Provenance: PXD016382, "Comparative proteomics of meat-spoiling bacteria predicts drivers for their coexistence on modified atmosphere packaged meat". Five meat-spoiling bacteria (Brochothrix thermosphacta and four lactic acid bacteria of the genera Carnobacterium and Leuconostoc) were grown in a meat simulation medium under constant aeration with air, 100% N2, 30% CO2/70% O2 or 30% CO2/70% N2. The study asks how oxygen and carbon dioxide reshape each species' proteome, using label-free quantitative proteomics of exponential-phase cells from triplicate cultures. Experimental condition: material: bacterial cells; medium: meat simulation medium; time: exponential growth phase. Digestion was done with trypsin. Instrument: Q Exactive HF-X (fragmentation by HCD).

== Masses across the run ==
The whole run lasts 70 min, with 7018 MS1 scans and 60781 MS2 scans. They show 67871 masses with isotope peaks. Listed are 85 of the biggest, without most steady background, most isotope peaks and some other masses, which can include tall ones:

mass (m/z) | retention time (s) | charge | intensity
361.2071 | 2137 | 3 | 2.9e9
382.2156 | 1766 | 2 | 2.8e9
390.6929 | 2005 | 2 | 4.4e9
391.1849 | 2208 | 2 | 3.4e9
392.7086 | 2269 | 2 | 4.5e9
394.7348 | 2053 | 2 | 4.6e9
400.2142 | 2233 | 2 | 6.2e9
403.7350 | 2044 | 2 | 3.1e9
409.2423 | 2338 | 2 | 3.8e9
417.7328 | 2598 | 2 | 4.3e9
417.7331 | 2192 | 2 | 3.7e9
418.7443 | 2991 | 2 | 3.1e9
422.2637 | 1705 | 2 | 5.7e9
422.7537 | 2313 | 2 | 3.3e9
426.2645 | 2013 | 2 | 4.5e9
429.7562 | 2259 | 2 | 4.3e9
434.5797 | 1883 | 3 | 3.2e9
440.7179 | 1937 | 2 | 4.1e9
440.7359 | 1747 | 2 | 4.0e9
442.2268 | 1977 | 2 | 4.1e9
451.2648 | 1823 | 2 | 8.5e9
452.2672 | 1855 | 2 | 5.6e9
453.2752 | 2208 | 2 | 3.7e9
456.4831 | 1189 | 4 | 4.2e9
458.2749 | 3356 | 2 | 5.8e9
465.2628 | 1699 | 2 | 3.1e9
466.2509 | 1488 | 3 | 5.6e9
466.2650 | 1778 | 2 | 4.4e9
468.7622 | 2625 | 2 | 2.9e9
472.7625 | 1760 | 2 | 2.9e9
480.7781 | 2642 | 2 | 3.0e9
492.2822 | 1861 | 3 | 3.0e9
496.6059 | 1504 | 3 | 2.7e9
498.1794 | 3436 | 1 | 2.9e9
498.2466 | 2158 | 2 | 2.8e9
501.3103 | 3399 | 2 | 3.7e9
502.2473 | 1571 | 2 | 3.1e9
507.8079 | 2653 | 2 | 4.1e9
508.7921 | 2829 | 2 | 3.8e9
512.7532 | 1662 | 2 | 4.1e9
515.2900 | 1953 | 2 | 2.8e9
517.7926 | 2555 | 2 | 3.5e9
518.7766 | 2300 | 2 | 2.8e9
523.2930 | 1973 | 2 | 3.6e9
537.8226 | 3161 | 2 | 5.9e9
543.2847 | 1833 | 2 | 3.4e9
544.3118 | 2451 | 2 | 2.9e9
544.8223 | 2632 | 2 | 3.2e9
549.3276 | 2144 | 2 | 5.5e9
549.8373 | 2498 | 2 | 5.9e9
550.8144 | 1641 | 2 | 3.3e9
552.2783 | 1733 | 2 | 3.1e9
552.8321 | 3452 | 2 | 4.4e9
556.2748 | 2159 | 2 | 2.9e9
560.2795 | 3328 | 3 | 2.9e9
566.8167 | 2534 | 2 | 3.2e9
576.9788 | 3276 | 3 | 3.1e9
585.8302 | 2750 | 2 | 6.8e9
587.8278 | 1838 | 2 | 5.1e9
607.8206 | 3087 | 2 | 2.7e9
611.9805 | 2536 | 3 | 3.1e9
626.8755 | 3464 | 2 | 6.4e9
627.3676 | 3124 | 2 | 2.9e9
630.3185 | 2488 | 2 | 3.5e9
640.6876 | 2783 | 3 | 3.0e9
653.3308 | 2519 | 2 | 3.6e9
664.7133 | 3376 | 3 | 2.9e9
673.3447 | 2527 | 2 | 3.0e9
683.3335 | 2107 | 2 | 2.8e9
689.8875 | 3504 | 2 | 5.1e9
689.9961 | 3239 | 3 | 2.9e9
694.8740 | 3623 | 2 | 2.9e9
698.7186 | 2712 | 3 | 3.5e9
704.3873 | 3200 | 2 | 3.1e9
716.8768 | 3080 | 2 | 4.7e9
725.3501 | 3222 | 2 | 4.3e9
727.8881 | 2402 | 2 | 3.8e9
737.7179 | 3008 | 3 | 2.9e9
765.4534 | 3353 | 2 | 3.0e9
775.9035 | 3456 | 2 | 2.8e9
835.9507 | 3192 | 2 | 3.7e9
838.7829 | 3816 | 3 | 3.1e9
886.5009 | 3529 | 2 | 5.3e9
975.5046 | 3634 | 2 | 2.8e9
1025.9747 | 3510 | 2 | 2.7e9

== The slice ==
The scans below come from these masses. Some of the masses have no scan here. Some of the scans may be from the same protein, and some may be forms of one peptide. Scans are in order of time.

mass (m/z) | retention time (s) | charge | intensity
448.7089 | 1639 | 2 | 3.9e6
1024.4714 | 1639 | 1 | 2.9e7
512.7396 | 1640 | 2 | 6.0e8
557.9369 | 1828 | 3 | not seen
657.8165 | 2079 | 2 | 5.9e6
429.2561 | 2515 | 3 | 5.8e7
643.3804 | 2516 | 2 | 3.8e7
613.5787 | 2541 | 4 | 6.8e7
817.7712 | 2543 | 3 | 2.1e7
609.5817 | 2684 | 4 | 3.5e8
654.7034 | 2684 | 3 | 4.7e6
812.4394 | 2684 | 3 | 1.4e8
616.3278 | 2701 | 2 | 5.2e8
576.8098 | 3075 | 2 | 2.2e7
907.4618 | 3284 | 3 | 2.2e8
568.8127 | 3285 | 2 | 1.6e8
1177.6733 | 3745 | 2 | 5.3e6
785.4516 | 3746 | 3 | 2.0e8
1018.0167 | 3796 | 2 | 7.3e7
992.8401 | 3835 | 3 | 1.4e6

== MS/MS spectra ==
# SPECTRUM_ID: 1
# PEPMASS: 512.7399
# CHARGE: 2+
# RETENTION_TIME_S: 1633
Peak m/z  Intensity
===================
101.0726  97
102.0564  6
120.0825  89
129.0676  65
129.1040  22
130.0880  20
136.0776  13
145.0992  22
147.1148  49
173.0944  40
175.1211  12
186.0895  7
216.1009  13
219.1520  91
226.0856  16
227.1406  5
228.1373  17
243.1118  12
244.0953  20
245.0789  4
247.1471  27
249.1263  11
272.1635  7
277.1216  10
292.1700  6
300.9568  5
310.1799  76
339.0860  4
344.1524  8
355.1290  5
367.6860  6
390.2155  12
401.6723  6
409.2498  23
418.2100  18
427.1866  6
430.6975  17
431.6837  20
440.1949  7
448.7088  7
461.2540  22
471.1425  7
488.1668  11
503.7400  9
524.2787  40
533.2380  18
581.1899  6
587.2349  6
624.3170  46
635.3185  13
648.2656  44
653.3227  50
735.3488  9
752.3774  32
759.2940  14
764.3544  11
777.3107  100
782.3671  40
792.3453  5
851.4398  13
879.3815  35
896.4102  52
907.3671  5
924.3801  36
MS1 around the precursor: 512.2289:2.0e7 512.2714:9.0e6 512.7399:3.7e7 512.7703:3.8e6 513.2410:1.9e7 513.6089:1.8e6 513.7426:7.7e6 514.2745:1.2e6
Peak labels: [(147.1148, "y1"), (310.1799, "y2"), (409.2498, "y3"), (524.2787, "y4"), (653.3227, "y5"), (782.3671, "y6"), (896.4102, "y7"), (448.7088, "y7++"), (129.0676, "b2"), (243.1118, "b3"), (129.1040, "y1-H2O"), (130.0880, "y1-NH3"), (292.1700, "y2-H2O"), (764.3544, "y6-H2O"), (879.3815, "y7-NH3"), (440.1949, "y7-NH3++"), (226.0856, "b3-NH3"), (355.1290, "b4-NH3"), (101.0726, "a2"), (186.0895, "internal AN"), (216.1009, "internal NE-CO"), (244.0953, "internal NE"), (245.0789, "internal ED"), (344.1524, "internal EDV"), (488.1668, "internal NEED"), (102.0564, "imm E"), (136.0776, "imm Y")]
Candidate peptides:
- GANEEDVYK 99%
Probable co-eluting peptide: VFEDDNER (2+, m/z 512.23): y1 175.1211, b2 247.1471, y3 418.2100, y4 533.2380, y5 648.2656, y6 777.3107, y7 924.3801

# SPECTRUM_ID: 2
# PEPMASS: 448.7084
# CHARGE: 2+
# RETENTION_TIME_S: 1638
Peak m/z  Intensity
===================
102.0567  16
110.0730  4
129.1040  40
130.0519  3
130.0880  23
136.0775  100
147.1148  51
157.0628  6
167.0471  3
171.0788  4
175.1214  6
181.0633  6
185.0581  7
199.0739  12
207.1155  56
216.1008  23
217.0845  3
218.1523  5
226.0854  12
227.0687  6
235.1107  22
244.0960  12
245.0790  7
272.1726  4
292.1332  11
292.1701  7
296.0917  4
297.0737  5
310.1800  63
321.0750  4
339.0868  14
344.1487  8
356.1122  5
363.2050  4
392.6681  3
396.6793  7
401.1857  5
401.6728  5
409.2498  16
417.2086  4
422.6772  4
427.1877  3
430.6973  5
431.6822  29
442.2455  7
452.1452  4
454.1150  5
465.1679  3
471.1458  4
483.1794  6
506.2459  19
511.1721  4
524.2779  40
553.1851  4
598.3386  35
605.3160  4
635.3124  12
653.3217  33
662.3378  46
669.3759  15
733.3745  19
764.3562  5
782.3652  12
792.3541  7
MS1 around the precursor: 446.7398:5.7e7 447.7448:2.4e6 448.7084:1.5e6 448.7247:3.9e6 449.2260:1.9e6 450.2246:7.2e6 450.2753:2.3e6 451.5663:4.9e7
Against scan 1, this peptide measures about 128.06 Da lighter. The two peak together, so the shorter may have broken off the longer in the ion source. Recurring here: that scan's y1, y2, y3, y4, y5 and y6.
Peak labels: [(147.1148, "y1"), (310.1800, "y2"), (409.2498, "y3"), (524.2779, "y4"), (653.3217, "y5"), (782.3652, "y6"), (244.0960, "b2"), (129.1040, "y1-H2O"), (130.0880, "y1-NH3"), (292.1701, "y2-H2O"), (635.3124, "y5-H2O"), (764.3562, "y6-H2O"), (226.0854, "b2-H2O"), (227.0687, "b2-NH3"), (356.1122, "b3-NH3"), (471.1458, "b4-NH3"), (216.1008, "a2"), (217.0845, "internal ED-CO"), (245.0790, "internal ED"), (344.1487, "internal EDV"), (102.0567, "imm E"), (136.0775, "imm Y")]
Candidate peptides:
- NEEDVYK 99%

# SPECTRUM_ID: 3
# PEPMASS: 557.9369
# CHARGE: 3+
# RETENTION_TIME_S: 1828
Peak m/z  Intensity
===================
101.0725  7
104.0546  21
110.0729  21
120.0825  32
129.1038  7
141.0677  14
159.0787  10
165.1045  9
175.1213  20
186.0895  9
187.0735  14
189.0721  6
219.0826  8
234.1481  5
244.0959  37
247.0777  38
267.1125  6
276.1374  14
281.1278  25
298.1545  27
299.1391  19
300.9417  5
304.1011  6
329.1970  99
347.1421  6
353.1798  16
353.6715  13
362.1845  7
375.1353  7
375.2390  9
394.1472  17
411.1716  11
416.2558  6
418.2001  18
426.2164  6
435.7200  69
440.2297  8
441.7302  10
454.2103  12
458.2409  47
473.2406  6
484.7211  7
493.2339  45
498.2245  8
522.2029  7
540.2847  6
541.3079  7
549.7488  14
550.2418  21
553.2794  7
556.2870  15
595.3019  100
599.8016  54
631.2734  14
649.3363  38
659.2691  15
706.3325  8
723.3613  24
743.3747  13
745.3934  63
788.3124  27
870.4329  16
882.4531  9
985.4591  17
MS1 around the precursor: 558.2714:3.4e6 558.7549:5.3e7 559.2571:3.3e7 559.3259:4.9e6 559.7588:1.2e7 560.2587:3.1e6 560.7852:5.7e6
Peak labels: [(175.1213, "y1"), (375.2390, "y3"), (745.3934, "y7"), (882.4531, "y8"), (441.7302, "y8++"), (556.2870, "y11++"), (599.8016, "y12++"), (649.3363, "y13++"), (743.3747, "y15++"), (187.0735, "b2"), (244.0959, "b3"), (375.1353, "b4"), (473.2406, "y4-NH3"), (159.0787, "a2"), (347.1421, "a4"), (304.1011, "internal DGM"), (104.0546, "imm M"), (110.0729, "imm H")]
Candidate peptides:
- ADGMVSGATHPTGDTVR 99%

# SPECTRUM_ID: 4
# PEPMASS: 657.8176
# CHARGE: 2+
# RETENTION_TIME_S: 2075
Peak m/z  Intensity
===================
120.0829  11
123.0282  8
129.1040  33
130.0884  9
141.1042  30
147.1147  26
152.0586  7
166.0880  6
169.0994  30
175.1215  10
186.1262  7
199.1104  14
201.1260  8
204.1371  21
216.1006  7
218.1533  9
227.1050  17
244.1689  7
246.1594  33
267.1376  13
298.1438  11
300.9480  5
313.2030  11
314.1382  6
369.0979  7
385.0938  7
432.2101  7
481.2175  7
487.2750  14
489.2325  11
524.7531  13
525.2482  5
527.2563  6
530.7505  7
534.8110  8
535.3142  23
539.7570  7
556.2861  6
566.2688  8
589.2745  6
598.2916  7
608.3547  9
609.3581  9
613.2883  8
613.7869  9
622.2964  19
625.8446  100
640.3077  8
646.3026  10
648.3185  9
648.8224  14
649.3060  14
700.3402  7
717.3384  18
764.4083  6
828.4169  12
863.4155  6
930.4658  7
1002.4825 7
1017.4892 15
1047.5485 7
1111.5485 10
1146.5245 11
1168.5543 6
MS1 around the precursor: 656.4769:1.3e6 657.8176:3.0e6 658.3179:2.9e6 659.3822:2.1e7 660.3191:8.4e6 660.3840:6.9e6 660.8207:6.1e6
Peak labels: [(166.0880, "y1"), (267.1376, "y2"), (646.3026, "y6"), (717.3384, "y7"), (1017.4892, "y10"), (1146.5245, "y11"), (622.2964, "y12++"), (169.0994, "b2"), (298.1438, "b3"), (598.2916, "b6"), (863.4155, "b9"), (432.2101, "b9++"), (524.7531, "b11++"), (613.2883, "y12-H2O++"), (613.7869, "y12-NH3++"), (566.2688, "b12-H2O++"), (141.1042, "a2"), (649.3060, "precursor-NH3++"), (314.1382, "internal PES"), (527.2563, "internal PESNV"), (120.0829, "imm F")]
Candidate peptides:
- APESNVAGHANTF 99%

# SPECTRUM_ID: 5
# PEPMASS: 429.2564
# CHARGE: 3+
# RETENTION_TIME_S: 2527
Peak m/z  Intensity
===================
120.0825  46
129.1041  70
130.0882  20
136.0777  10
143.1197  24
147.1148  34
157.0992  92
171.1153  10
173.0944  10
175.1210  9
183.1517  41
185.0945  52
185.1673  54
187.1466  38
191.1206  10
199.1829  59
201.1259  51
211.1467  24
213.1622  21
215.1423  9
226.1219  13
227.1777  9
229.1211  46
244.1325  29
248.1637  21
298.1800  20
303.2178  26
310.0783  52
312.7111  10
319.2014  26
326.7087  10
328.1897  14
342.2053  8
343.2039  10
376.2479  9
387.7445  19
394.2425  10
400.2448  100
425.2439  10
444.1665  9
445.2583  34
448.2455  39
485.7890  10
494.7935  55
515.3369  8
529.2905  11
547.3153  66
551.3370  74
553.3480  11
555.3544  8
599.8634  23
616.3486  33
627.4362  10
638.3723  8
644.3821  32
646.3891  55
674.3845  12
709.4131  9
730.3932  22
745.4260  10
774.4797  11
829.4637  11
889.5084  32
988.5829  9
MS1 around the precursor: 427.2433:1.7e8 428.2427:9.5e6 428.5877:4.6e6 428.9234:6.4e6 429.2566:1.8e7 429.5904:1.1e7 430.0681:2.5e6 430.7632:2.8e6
Peak labels: [(147.1148, "y1"), (248.1637, "y2"), (319.2014, "y3"), (448.2455, "y4"), (547.3153, "y5"), (646.3891, "y6"), (774.4797, "y7"), (387.7445, "y7++"), (889.5084, "y8"), (445.2583, "y8++"), (988.5829, "y9"), (494.7935, "y9++"), (551.3370, "y10++"), (599.8634, "y11++"), (400.2448, "y11+++"), (185.0945, "b2"), (298.1800, "b3"), (129.1041, "y1-H2O"), (130.0882, "y1-NH3"), (485.7890, "y9-H2O++"), (157.0992, "a2"), (173.0944, "internal AT"), (183.1517, "internal PL-CO"), (185.1673, "internal LV-CO"), (201.1259, "internal VE-CO"), (211.1467, "internal PL"), (213.1622, "internal LV"), (229.1211, "internal VE"), (244.1325, "internal DK"), (328.1897, "internal LVD"), (343.2039, "internal VDK"), (425.2439, "internal PLVD")]
Candidate peptides:
- SPLVDKVVEATK 99%

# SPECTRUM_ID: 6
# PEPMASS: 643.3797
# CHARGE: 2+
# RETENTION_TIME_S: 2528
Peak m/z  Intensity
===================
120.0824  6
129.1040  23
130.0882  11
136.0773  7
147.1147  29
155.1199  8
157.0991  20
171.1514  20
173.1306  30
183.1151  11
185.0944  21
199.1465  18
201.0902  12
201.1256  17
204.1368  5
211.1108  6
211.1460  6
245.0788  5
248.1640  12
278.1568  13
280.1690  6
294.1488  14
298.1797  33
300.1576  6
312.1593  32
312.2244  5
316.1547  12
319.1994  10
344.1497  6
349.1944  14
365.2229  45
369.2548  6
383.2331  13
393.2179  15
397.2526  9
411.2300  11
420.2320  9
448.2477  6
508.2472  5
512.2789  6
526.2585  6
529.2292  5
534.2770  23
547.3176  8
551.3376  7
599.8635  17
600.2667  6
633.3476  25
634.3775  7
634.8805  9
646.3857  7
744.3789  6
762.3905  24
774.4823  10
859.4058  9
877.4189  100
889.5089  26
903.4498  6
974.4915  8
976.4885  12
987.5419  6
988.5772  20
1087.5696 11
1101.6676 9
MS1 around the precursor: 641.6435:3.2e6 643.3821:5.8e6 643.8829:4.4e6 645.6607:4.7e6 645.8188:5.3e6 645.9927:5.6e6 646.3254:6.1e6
The same neutral mass as scan 5, at another charge and at about the same time. The peaks in common include scan 5's y4, y5, y6, y7, y8, y9, y10++ and y11++.
Peak labels: [(147.1147, "y1"), (248.1640, "y2"), (319.1994, "y3"), (448.2477, "y4"), (547.3176, "y5"), (646.3857, "y6"), (774.4823, "y7"), (889.5089, "y8"), (988.5772, "y9"), (1101.6676, "y10"), (551.3376, "y10++"), (599.8635, "y11++"), (185.0944, "b2"), (298.1797, "b3"), (397.2526, "b4"), (512.2789, "b5"), (129.1040, "y1-H2O"), (130.0882, "y1-NH3"), (280.1690, "b3-H2O"), (157.0991, "a2"), (369.2548, "a4"), (634.3775, "precursor-H2O++"), (300.1576, "internal VEA"), (634.8805, "precursor-H2O++ iso1")]
Candidate peptides:
- SPLVDKVVEATK 99%

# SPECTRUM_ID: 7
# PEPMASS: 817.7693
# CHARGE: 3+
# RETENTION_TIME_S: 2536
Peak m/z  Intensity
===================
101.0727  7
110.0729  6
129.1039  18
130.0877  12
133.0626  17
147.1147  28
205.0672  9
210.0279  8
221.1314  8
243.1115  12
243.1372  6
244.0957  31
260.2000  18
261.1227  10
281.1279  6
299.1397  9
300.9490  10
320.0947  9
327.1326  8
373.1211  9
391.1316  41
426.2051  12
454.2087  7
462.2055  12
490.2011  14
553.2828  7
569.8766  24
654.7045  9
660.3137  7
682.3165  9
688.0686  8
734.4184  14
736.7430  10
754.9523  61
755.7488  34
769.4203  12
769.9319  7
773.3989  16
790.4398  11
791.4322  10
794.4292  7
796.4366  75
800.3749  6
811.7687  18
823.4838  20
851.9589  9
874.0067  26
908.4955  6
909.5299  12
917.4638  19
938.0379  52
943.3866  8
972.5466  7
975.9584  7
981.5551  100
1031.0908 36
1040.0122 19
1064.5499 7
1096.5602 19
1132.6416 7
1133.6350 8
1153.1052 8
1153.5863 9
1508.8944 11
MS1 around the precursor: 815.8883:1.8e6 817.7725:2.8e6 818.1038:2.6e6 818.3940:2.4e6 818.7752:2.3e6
Peak labels: [(147.1147, "y1"), (260.2000, "y2"), (569.8766, "y10++"), (1508.8944, "y14"), (754.9523, "y14++"), (823.4838, "y15++"), (874.0067, "y16++"), (909.5299, "y17++"), (938.0379, "y18++"), (981.5551, "y19++"), (1031.0908, "y20++"), (736.7430, "y21+++"), (755.7488, "y22+++"), (244.0957, "b3"), (391.1316, "b4"), (490.2011, "b5"), (1040.0122, "b21++"), (1096.5602, "b22++"), (1153.1052, "b23++"), (129.1039, "y1-H2O"), (130.0877, "y1-NH3"), (972.5466, "y19-H2O++"), (327.1326, "b4-CH4SO"), (373.1211, "b4-H2O"), (426.2051, "b5-CH4SO"), (462.2055, "a5"), (796.4366, "precursor-CH4SO+++"), (811.7687, "precursor-H2O+++"), (205.0672, "internal GM(ox)"), (320.0947, "internal DGM(ox)"), (101.0727, "imm Q"), (110.0729, "imm H")]
Candidate peptides:
- ADGM(ox)VSGATHPTGDTVRPALQIIK 99%

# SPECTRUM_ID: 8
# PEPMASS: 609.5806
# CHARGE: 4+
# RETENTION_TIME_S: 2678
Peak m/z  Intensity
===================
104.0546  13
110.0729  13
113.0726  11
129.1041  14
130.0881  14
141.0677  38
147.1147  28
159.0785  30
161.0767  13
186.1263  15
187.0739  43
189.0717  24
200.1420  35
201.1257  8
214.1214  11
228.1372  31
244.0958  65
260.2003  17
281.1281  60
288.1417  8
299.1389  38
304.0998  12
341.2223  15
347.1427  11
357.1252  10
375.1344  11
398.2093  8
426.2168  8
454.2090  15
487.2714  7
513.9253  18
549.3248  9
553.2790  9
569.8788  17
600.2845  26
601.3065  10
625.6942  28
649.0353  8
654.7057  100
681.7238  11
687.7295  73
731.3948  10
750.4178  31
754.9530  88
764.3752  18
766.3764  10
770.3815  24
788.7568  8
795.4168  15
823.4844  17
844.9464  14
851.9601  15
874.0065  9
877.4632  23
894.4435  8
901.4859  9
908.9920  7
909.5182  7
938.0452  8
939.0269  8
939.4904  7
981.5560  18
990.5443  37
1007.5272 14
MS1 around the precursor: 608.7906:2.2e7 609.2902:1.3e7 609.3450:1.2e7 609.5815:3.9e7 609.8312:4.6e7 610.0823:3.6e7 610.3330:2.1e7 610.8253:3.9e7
Relative to scan 7, this peptide measures about 15.99 Da lighter. The peaks in common include scan 7's y2, y10++, y14++, y15++, y16++, y17++, y18++ and y19++. Moved by the same mass, divided by the ion's charge: scan 7's b4 to 375.1344, y22+++ to 750.4178.
Peak labels: [(147.1147, "y1"), (260.2003, "y2"), (569.8788, "y10++"), (754.9530, "y14++"), (823.4844, "y15++"), (549.3248, "y15+++"), (874.0065, "y16++"), (909.5182, "y17++"), (938.0452, "y18++"), (625.6942, "y18+++"), (981.5560, "y19++"), (654.7057, "y19+++"), (687.7295, "y20+++"), (750.4178, "y22+++"), (788.7568, "y23+++"), (187.0739, "b2"), (244.0958, "b3"), (375.1344, "b4"), (129.1041, "y1-H2O"), (130.0881, "y1-NH3"), (357.1252, "b4-H2O"), (159.0785, "a2"), (347.1427, "a4"), (161.0767, "internal GM-CO"), (189.0717, "internal GM"), (201.1257, "internal TV"), (288.1417, "internal GMV"), (304.0998, "internal DGM"), (104.0546, "imm M"), (110.0729, "imm H")]
Candidate peptides:
- ADGMVSGATHPTGDTVRPALQIIK 99%

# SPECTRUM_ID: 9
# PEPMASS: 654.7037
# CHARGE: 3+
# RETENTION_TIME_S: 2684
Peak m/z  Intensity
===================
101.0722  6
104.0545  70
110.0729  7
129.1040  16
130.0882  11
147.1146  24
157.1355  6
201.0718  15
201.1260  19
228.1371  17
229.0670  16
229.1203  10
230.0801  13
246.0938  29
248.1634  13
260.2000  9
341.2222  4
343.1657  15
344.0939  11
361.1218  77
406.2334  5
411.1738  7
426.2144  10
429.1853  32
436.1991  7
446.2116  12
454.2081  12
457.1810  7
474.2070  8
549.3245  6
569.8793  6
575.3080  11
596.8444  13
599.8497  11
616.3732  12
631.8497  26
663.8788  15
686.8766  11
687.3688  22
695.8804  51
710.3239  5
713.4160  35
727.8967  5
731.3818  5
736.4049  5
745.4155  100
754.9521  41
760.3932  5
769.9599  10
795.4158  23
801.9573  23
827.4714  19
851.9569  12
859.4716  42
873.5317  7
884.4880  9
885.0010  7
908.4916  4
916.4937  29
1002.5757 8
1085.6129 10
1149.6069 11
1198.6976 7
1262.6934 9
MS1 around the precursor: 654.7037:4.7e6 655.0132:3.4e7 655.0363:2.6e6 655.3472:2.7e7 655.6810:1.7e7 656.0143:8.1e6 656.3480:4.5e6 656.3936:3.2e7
Compared with scan 8, the neutral mass is about 473.20 Da lighter. The two peak together, so the shorter may have broken off the longer in the ion source. Shared peaks include that scan's y1, y2, y10++ and y14++.
Peak labels: [(147.1146, "y1"), (260.2000, "y2"), (569.8793, "y10++"), (754.9521, "y14++"), (454.2081, "b5"), (731.3818, "b15++"), (795.4158, "b16++"), (851.9569, "b17++"), (908.4916, "b18++"), (129.1040, "y1-H2O"), (130.0882, "y1-NH3"), (436.1991, "b5-H2O"), (426.2144, "a5"), (101.0722, "imm Q"), (110.0729, "imm H")]
Candidate peptides:
- SGATHPTGDTVRPALQIIK 90%

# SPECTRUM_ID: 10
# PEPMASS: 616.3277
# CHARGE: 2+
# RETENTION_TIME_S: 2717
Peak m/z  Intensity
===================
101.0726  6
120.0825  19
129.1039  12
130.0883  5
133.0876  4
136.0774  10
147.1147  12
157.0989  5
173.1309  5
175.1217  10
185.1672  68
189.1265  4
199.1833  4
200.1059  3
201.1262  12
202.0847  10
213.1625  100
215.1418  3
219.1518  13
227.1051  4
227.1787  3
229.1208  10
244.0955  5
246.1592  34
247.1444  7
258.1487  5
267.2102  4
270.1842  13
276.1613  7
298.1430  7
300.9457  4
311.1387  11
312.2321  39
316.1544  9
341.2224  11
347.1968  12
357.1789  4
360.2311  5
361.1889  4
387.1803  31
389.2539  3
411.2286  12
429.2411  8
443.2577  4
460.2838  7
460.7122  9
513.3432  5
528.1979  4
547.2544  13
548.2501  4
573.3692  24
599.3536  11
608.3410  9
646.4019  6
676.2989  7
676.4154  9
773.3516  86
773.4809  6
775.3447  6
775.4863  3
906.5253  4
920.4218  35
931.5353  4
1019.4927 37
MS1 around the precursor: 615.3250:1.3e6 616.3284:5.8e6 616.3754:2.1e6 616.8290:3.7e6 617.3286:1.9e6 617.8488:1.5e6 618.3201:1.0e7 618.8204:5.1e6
Peak labels: [(175.1217, "y1"), (246.1592, "y2"), (361.1889, "y3"), (547.2544, "y5"), (676.2989, "y6"), (773.3516, "y7"), (387.1803, "y7++"), (920.4218, "y8"), (460.7122, "y8++"), (1019.4927, "y9"), (213.1625, "b2"), (312.2321, "b3"), (185.1672, "a2"), (227.1051, "internal PE"), (360.2311, "internal IVF"), (528.1979, "internal PEGED"), (120.0825, "imm F")]
Candidate peptides:
- VIVFPEGEDAR 99%

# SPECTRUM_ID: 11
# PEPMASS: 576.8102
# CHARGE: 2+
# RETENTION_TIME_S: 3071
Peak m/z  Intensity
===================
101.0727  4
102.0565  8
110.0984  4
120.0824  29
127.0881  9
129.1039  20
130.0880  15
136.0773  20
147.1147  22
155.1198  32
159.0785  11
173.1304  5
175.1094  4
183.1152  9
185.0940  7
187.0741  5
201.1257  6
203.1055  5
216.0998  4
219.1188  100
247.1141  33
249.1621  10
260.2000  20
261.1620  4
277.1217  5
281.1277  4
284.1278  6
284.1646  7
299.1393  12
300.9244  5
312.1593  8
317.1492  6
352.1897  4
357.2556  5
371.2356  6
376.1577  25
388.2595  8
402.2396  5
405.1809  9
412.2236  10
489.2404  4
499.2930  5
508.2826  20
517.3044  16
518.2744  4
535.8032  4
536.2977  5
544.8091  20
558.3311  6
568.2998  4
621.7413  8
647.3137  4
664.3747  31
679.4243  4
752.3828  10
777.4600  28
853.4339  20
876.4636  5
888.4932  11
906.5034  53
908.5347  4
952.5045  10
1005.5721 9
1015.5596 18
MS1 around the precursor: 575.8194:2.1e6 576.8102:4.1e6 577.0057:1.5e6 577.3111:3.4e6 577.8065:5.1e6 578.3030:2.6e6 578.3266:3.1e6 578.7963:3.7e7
Peak labels: [(147.1147, "y1"), (260.2000, "y2"), (388.2595, "y3"), (517.3044, "y4"), (664.3747, "y5"), (777.4600, "y6"), (906.5034, "y7"), (1005.5721, "y8"), (247.1141, "b2"), (376.1577, "b3"), (489.2404, "b4"), (129.1039, "y1-H2O"), (130.0880, "y1-NH3"), (371.2356, "y3-NH3"), (499.2930, "y4-H2O"), (888.4932, "y7-H2O"), (183.1152, "b2-CH4SO"), (312.1593, "b3-CH4SO"), (219.1188, "a2"), (544.8091, "precursor-CH4SO++"), (568.2998, "precursor-NH3++"), (261.1620, "internal LF"), (277.1217, "internal FE"), (405.1809, "internal FEQ"), (101.0727, "imm Q"), (102.0565, "imm E"), (120.0824, "imm F")]
Candidate peptides:
- M(ox)VELFEQLK 99%

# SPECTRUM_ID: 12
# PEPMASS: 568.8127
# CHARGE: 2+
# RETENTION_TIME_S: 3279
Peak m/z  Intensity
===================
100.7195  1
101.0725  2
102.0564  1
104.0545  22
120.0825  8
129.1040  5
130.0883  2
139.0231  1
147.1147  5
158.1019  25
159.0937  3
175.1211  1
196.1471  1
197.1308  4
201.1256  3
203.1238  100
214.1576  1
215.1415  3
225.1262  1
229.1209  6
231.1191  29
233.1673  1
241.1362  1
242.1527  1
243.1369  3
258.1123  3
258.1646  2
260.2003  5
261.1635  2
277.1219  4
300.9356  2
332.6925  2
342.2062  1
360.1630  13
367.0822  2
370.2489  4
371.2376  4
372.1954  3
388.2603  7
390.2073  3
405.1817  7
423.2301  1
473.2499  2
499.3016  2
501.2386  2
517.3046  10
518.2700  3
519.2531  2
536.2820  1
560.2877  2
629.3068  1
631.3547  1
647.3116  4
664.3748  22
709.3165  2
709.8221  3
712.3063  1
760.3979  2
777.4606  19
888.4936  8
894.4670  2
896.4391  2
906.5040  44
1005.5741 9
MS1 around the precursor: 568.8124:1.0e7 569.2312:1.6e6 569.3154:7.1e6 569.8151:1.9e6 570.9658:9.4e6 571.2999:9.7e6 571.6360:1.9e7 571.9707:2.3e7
Relative to scan 11, the neutral mass is about 16.00 Da lighter. Shared peaks include scan 11's y1, y2, y3, y4, y5, y6, y7 and y8. Shifted by that mass: scan 11's b2 to 231.1191, b3 to 360.1630, b4 to 473.2499.
Peak labels: [(147.1147, "y1"), (260.2003, "y2"), (388.2603, "y3"), (517.3046, "y4"), (664.3748, "y5"), (332.6925, "y5++"), (777.4606, "y6"), (906.5040, "y7"), (1005.5741, "y8"), (231.1191, "b2"), (360.1630, "b3"), (473.2499, "b4"), (129.1040, "y1-H2O"), (130.0883, "y1-NH3"), (370.2489, "y3-H2O"), (371.2376, "y3-NH3"), (888.4936, "y7-H2O"), (203.1238, "a2"), (201.1256, "internal VE-CO"), (214.1576, "internal QL-CO"), (215.1415, "internal EL-CO"), (225.1262, "internal EL-H2O"), (229.1209, "internal VE"), (233.1673, "internal LF-CO"), (242.1527, "internal QL"), (243.1369, "internal EL"), (258.1123, "internal EQ"), (261.1635, "internal LF"), (277.1219, "internal FE"), (342.2062, "internal VEL"), (372.1954, "internal ELF-H2O"), (390.2073, "internal ELF"), (405.1817, "internal FEQ"), (518.2700, "internal LFEQ"), (519.2531, "internal ELFE"), (101.0725, "imm Q"), (102.0564, "imm E"), (104.0545, "imm M"), (120.0825, "imm F")]
Candidate peptides:
- MVELFEQLK 99%

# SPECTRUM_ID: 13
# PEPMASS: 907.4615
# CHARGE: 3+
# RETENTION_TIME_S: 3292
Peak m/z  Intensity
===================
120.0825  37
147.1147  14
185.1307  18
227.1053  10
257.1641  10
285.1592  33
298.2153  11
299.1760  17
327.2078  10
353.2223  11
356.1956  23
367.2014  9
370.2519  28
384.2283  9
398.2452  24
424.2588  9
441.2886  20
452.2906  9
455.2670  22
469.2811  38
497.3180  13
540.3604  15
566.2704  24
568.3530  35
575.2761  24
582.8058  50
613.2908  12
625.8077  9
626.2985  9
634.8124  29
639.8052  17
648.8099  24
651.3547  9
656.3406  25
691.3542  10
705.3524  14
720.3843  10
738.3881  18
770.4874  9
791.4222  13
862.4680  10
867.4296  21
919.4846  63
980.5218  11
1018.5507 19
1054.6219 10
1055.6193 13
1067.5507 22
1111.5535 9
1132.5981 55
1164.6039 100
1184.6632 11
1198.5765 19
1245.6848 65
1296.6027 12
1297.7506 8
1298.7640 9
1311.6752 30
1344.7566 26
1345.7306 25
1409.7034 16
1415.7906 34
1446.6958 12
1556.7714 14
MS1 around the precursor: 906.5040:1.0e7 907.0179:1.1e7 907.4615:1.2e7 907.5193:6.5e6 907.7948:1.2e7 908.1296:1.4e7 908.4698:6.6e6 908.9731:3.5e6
Peak labels: [(147.1147, "y1"), (367.2014, "y3"), (651.3547, "y6"), (738.3881, "y7"), (867.4296, "y8"), (980.5218, "y9"), (1067.5507, "y10"), (1164.6039, "y11"), (582.8058, "y11++"), (1311.6752, "y12"), (656.3406, "y12++"), (575.2761, "b12++"), (1296.6027, "b13"), (648.8099, "b13++"), (1409.7034, "b14"), (705.3524, "b14++"), (1556.7714, "b15"), (566.2704, "b12-H2O++"), (639.8052, "b13-H2O++"), (285.1592, "internal NVA"), (120.0825, "imm F")]
Candidate peptides:
- APESNVAGHANTFIFPSLESGNIGYK 90%
Probable co-eluting peptide: LAGGVAVINVGAATETELK (2+, m/z 907.02): b2 185.1307, b4 299.1760, b5 398.2452, b6 469.2811, b7 568.3530, y6 720.3843, y7 791.4222, y8 862.4680, y9 919.4846, y10 1018.5507, y11 1132.5981, y12 1245.6848, y13 1344.7566, y14 1415.7906

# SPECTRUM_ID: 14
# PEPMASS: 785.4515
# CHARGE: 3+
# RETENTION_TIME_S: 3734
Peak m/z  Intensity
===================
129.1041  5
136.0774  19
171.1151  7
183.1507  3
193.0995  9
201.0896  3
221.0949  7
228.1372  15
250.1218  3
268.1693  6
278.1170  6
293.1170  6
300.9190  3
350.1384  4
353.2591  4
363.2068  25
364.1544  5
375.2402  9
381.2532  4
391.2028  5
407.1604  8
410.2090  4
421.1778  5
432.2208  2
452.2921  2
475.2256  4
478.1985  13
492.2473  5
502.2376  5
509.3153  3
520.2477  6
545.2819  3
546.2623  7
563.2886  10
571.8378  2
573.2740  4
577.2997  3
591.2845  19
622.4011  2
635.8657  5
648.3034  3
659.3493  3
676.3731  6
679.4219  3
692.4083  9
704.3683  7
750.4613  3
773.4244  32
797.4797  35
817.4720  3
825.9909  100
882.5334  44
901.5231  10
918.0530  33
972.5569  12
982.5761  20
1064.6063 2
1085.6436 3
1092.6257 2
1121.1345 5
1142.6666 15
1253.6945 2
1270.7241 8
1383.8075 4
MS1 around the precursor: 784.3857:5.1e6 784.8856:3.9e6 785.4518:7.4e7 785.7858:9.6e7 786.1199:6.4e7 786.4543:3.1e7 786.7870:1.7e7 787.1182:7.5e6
Peak labels: [(375.2402, "y3"), (577.2997, "y5"), (676.3731, "y6"), (773.4244, "y7"), (901.5231, "y8"), (972.5569, "y9"), (1085.6436, "y10"), (1142.6666, "y11"), (571.8378, "y11++"), (1270.7241, "y12"), (635.8657, "y12++"), (1383.8075, "y13"), (692.4083, "y13++"), (797.4797, "y15++"), (825.9909, "y16++"), (882.5334, "y17++"), (918.0530, "y18++"), (982.5761, "y19++"), (1092.6257, "y21++"), (1121.1345, "y22++"), (171.1151, "b2"), (228.1372, "b3"), (391.2028, "b4"), (520.2477, "b5"), (591.2845, "b6"), (704.3683, "b7"), (659.3493, "y6-NH3"), (1253.6945, "y12-NH3"), (817.4720, "y16-NH3++"), (502.2376, "b5-H2O"), (573.2740, "b6-H2O"), (363.2068, "a4"), (563.2886, "a6"), (193.0995, "internal GY-CO"), (201.0896, "internal EA"), (221.0949, "internal GY"), (268.1693, "internal IGP"), (278.1170, "internal GGY"), (293.1170, "internal YE"), (350.1384, "internal GYE"), (364.1544, "internal YEA"), (381.2532, "internal IGPI"), (407.1604, "internal GGYE"), (421.1778, "internal GYEA"), (452.2921, "internal PILQ"), (509.3153, "internal PILQG"), (622.4011, "internal PILQGL"), (136.0774, "imm Y")]
Candidate peptides:
- LGGYEAIGPILQGLAKPVSDLSR 99%

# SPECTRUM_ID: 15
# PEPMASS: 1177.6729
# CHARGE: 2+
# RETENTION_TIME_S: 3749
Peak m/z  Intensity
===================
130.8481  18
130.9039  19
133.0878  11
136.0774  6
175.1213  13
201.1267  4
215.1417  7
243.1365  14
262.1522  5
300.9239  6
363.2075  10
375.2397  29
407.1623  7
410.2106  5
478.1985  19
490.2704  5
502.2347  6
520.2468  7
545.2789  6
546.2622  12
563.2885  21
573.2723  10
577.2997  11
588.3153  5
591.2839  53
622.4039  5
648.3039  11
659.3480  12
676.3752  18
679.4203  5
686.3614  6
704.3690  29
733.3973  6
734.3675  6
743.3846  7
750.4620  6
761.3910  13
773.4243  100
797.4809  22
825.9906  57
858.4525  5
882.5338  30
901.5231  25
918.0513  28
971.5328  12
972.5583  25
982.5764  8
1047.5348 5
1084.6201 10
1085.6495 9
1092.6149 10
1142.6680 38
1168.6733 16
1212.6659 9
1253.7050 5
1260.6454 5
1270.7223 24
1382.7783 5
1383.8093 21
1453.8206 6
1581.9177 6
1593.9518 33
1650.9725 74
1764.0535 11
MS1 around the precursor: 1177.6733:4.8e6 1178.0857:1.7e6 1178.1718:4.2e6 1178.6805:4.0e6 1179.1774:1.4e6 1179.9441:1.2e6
The same neutral mass as scan 14, in a different charge state and at about the same time. The peaks in common include scan 14's y12, y13, y15++, y16++, y17++, y18++, y19++ and y21++.
Peak labels: [(175.1213, "y1"), (262.1522, "y2"), (375.2397, "y3"), (490.2704, "y4"), (577.2997, "y5"), (676.3752, "y6"), (773.4243, "y7"), (901.5231, "y8"), (972.5583, "y9"), (1085.6495, "y10"), (1142.6680, "y11"), (1270.7223, "y12"), (1383.8093, "y13"), (1593.9518, "y15"), (797.4809, "y15++"), (1650.9725, "y16"), (825.9906, "y16++"), (1764.0535, "y17"), (882.5338, "y17++"), (918.0513, "y18++"), (982.5764, "y19++"), (1092.6149, "y21++"), (520.2468, "b5"), (591.2839, "b6"), (704.3690, "b7"), (761.3910, "b8"), (858.4525, "b9"), (971.5328, "b10"), (1084.6201, "b11"), (1212.6659, "b12"), (1382.7783, "b14"), (1453.8206, "b15"), (1581.9177, "b16"), (659.3480, "y6-NH3"), (1253.7050, "y12-NH3"), (502.2347, "b5-H2O"), (573.2723, "b6-H2O"), (686.3614, "b7-H2O"), (743.3846, "b8-H2O"), (563.2885, "a6"), (733.3973, "a8"), (1168.6733, "precursor-H2O++"), (201.1267, "internal LS"), (407.1623, "internal GGYE"), (622.4039, "internal PILQGL"), (136.0774, "imm Y")]
Candidate peptides:
- LGGYEAIGPILQGLAKPVSDLSR 99%

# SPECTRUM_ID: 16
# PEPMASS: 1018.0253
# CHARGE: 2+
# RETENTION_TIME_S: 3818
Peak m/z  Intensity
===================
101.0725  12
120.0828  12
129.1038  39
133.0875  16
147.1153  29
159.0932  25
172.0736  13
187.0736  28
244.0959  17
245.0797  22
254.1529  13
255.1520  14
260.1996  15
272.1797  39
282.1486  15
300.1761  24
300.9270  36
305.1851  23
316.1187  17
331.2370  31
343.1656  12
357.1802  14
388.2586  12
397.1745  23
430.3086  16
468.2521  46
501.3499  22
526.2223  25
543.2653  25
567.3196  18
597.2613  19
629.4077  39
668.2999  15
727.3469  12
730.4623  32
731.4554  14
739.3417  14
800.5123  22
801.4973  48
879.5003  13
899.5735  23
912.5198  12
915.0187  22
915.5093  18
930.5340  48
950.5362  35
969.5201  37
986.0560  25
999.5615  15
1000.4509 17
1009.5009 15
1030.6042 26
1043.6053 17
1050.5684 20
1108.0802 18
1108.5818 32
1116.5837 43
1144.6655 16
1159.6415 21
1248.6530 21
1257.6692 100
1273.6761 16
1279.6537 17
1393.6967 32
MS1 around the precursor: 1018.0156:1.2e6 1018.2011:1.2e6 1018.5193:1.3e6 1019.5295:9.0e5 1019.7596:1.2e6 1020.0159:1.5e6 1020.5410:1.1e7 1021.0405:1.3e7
Peak labels: [(147.1153, "y1"), (305.1851, "y3"), (468.2521, "y4"), (567.3196, "y5"), (969.5201, "y9"), (1116.5837, "y10"), (1279.6537, "y11"), (1393.6967, "y12"), (300.1761, "b2"), (543.2653, "b4"), (129.1038, "y1-H2O"), (739.3417, "b6-NH3"), (272.1797, "a2"), (1009.5009, "precursor-NH3++"), (343.1656, "internal QDV"), (357.1802, "internal LQD"), (101.0725, "imm Q"), (120.0828, "imm F"), (159.0932, "imm W")]
Candidate peptides:
- WLQDVNYFGTMLVYTGK 90%

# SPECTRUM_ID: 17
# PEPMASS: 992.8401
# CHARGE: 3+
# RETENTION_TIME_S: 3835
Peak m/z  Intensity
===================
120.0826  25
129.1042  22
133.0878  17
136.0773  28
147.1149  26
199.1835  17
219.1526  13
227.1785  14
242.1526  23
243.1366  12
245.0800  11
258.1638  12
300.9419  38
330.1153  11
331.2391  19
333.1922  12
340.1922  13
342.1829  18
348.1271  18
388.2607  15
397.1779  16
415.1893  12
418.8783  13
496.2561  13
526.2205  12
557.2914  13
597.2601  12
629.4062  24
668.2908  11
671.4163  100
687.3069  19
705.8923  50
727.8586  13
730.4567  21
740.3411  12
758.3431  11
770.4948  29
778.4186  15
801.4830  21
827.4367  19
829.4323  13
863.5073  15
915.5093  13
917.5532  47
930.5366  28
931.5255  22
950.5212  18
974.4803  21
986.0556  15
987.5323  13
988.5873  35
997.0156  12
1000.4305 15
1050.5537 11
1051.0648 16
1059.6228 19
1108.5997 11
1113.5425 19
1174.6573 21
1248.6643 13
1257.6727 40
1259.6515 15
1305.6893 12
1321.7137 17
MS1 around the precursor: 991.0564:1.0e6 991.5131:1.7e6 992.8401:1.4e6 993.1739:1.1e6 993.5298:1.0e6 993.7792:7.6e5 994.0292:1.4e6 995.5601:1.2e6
Peak labels: [(147.1149, "y1"), (331.2391, "y3"), (388.2607, "y4"), (671.4163, "y7"), (770.4948, "y8"), (917.5532, "y9"), (988.5873, "y10"), (1059.6228, "y11"), (1174.6573, "y12"), (1321.7137, "y13"), (348.1271, "b3"), (687.3069, "b6"), (758.3431, "b7"), (1000.4305, "b9"), (1113.5425, "b10"), (129.1042, "y1-H2O"), (1257.6727, "y24-H2O++"), (330.1153, "b3-H2O"), (740.3411, "b7-H2O"), (242.1526, "internal GIA"), (340.1922, "internal PEL"), (415.1893, "internal IDGE"), (120.0826, "imm F")]
Candidate peptides:
- EM(ox)APELANQIDGELQFDAAFVPSVGIAK 99%

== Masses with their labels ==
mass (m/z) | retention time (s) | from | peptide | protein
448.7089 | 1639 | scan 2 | NEEDVYK | pta
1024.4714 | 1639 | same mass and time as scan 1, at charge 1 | GANEEDVYK | pta
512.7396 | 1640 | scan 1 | GANEEDVYK | pta
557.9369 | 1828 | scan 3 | ADGMVSGATHPTGDTVR | pta
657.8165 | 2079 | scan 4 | APESNVAGHANTF | pta
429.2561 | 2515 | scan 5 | SPLVDKVVEATK | pta
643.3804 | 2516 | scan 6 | SPLVDKVVEATK | pta
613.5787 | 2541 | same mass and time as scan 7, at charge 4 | ADGM(ox)VSGATHPTGDTVRPALQIIK | pta
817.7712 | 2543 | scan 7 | ADGM(ox)VSGATHPTGDTVRPALQIIK | pta
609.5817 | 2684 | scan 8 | ADGMVSGATHPTGDTVRPALQIIK | pta
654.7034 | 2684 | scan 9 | SGATHPTGDTVRPALQIIK | pta
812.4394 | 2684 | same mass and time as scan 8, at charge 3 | ADGMVSGATHPTGDTVRPALQIIK | pta
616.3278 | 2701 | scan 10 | VIVFPEGEDAR | pta
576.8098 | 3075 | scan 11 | M(ox)VELFEQLK | pta
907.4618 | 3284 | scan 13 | APESNVAGHANTFIFPSLESGNIGYK | pta
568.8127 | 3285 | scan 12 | MVELFEQLK | pta
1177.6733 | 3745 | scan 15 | LGGYEAIGPILQGLAKPVSDLSR | pta
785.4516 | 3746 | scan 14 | LGGYEAIGPILQGLAKPVSDLSR | pta
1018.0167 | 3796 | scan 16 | WLQDVNYFGTMLVYTGK | pta
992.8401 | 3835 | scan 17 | EM(ox)APELANQIDGELQFDAAFVPSVGIAK | pta

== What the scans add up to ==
- Scans 1, 2, 3, 4, 5, 6, 7, 8, 9, 10, 11, 12, 13, 14, 15, 16 and 17: 13 peptides of Phosphate acetyltransferase (pta, A0AB35FYY9). These scans cover residues 1-9, 18-28, 103-143, 213-224, 228-281 and 286-317 of its 328 residues.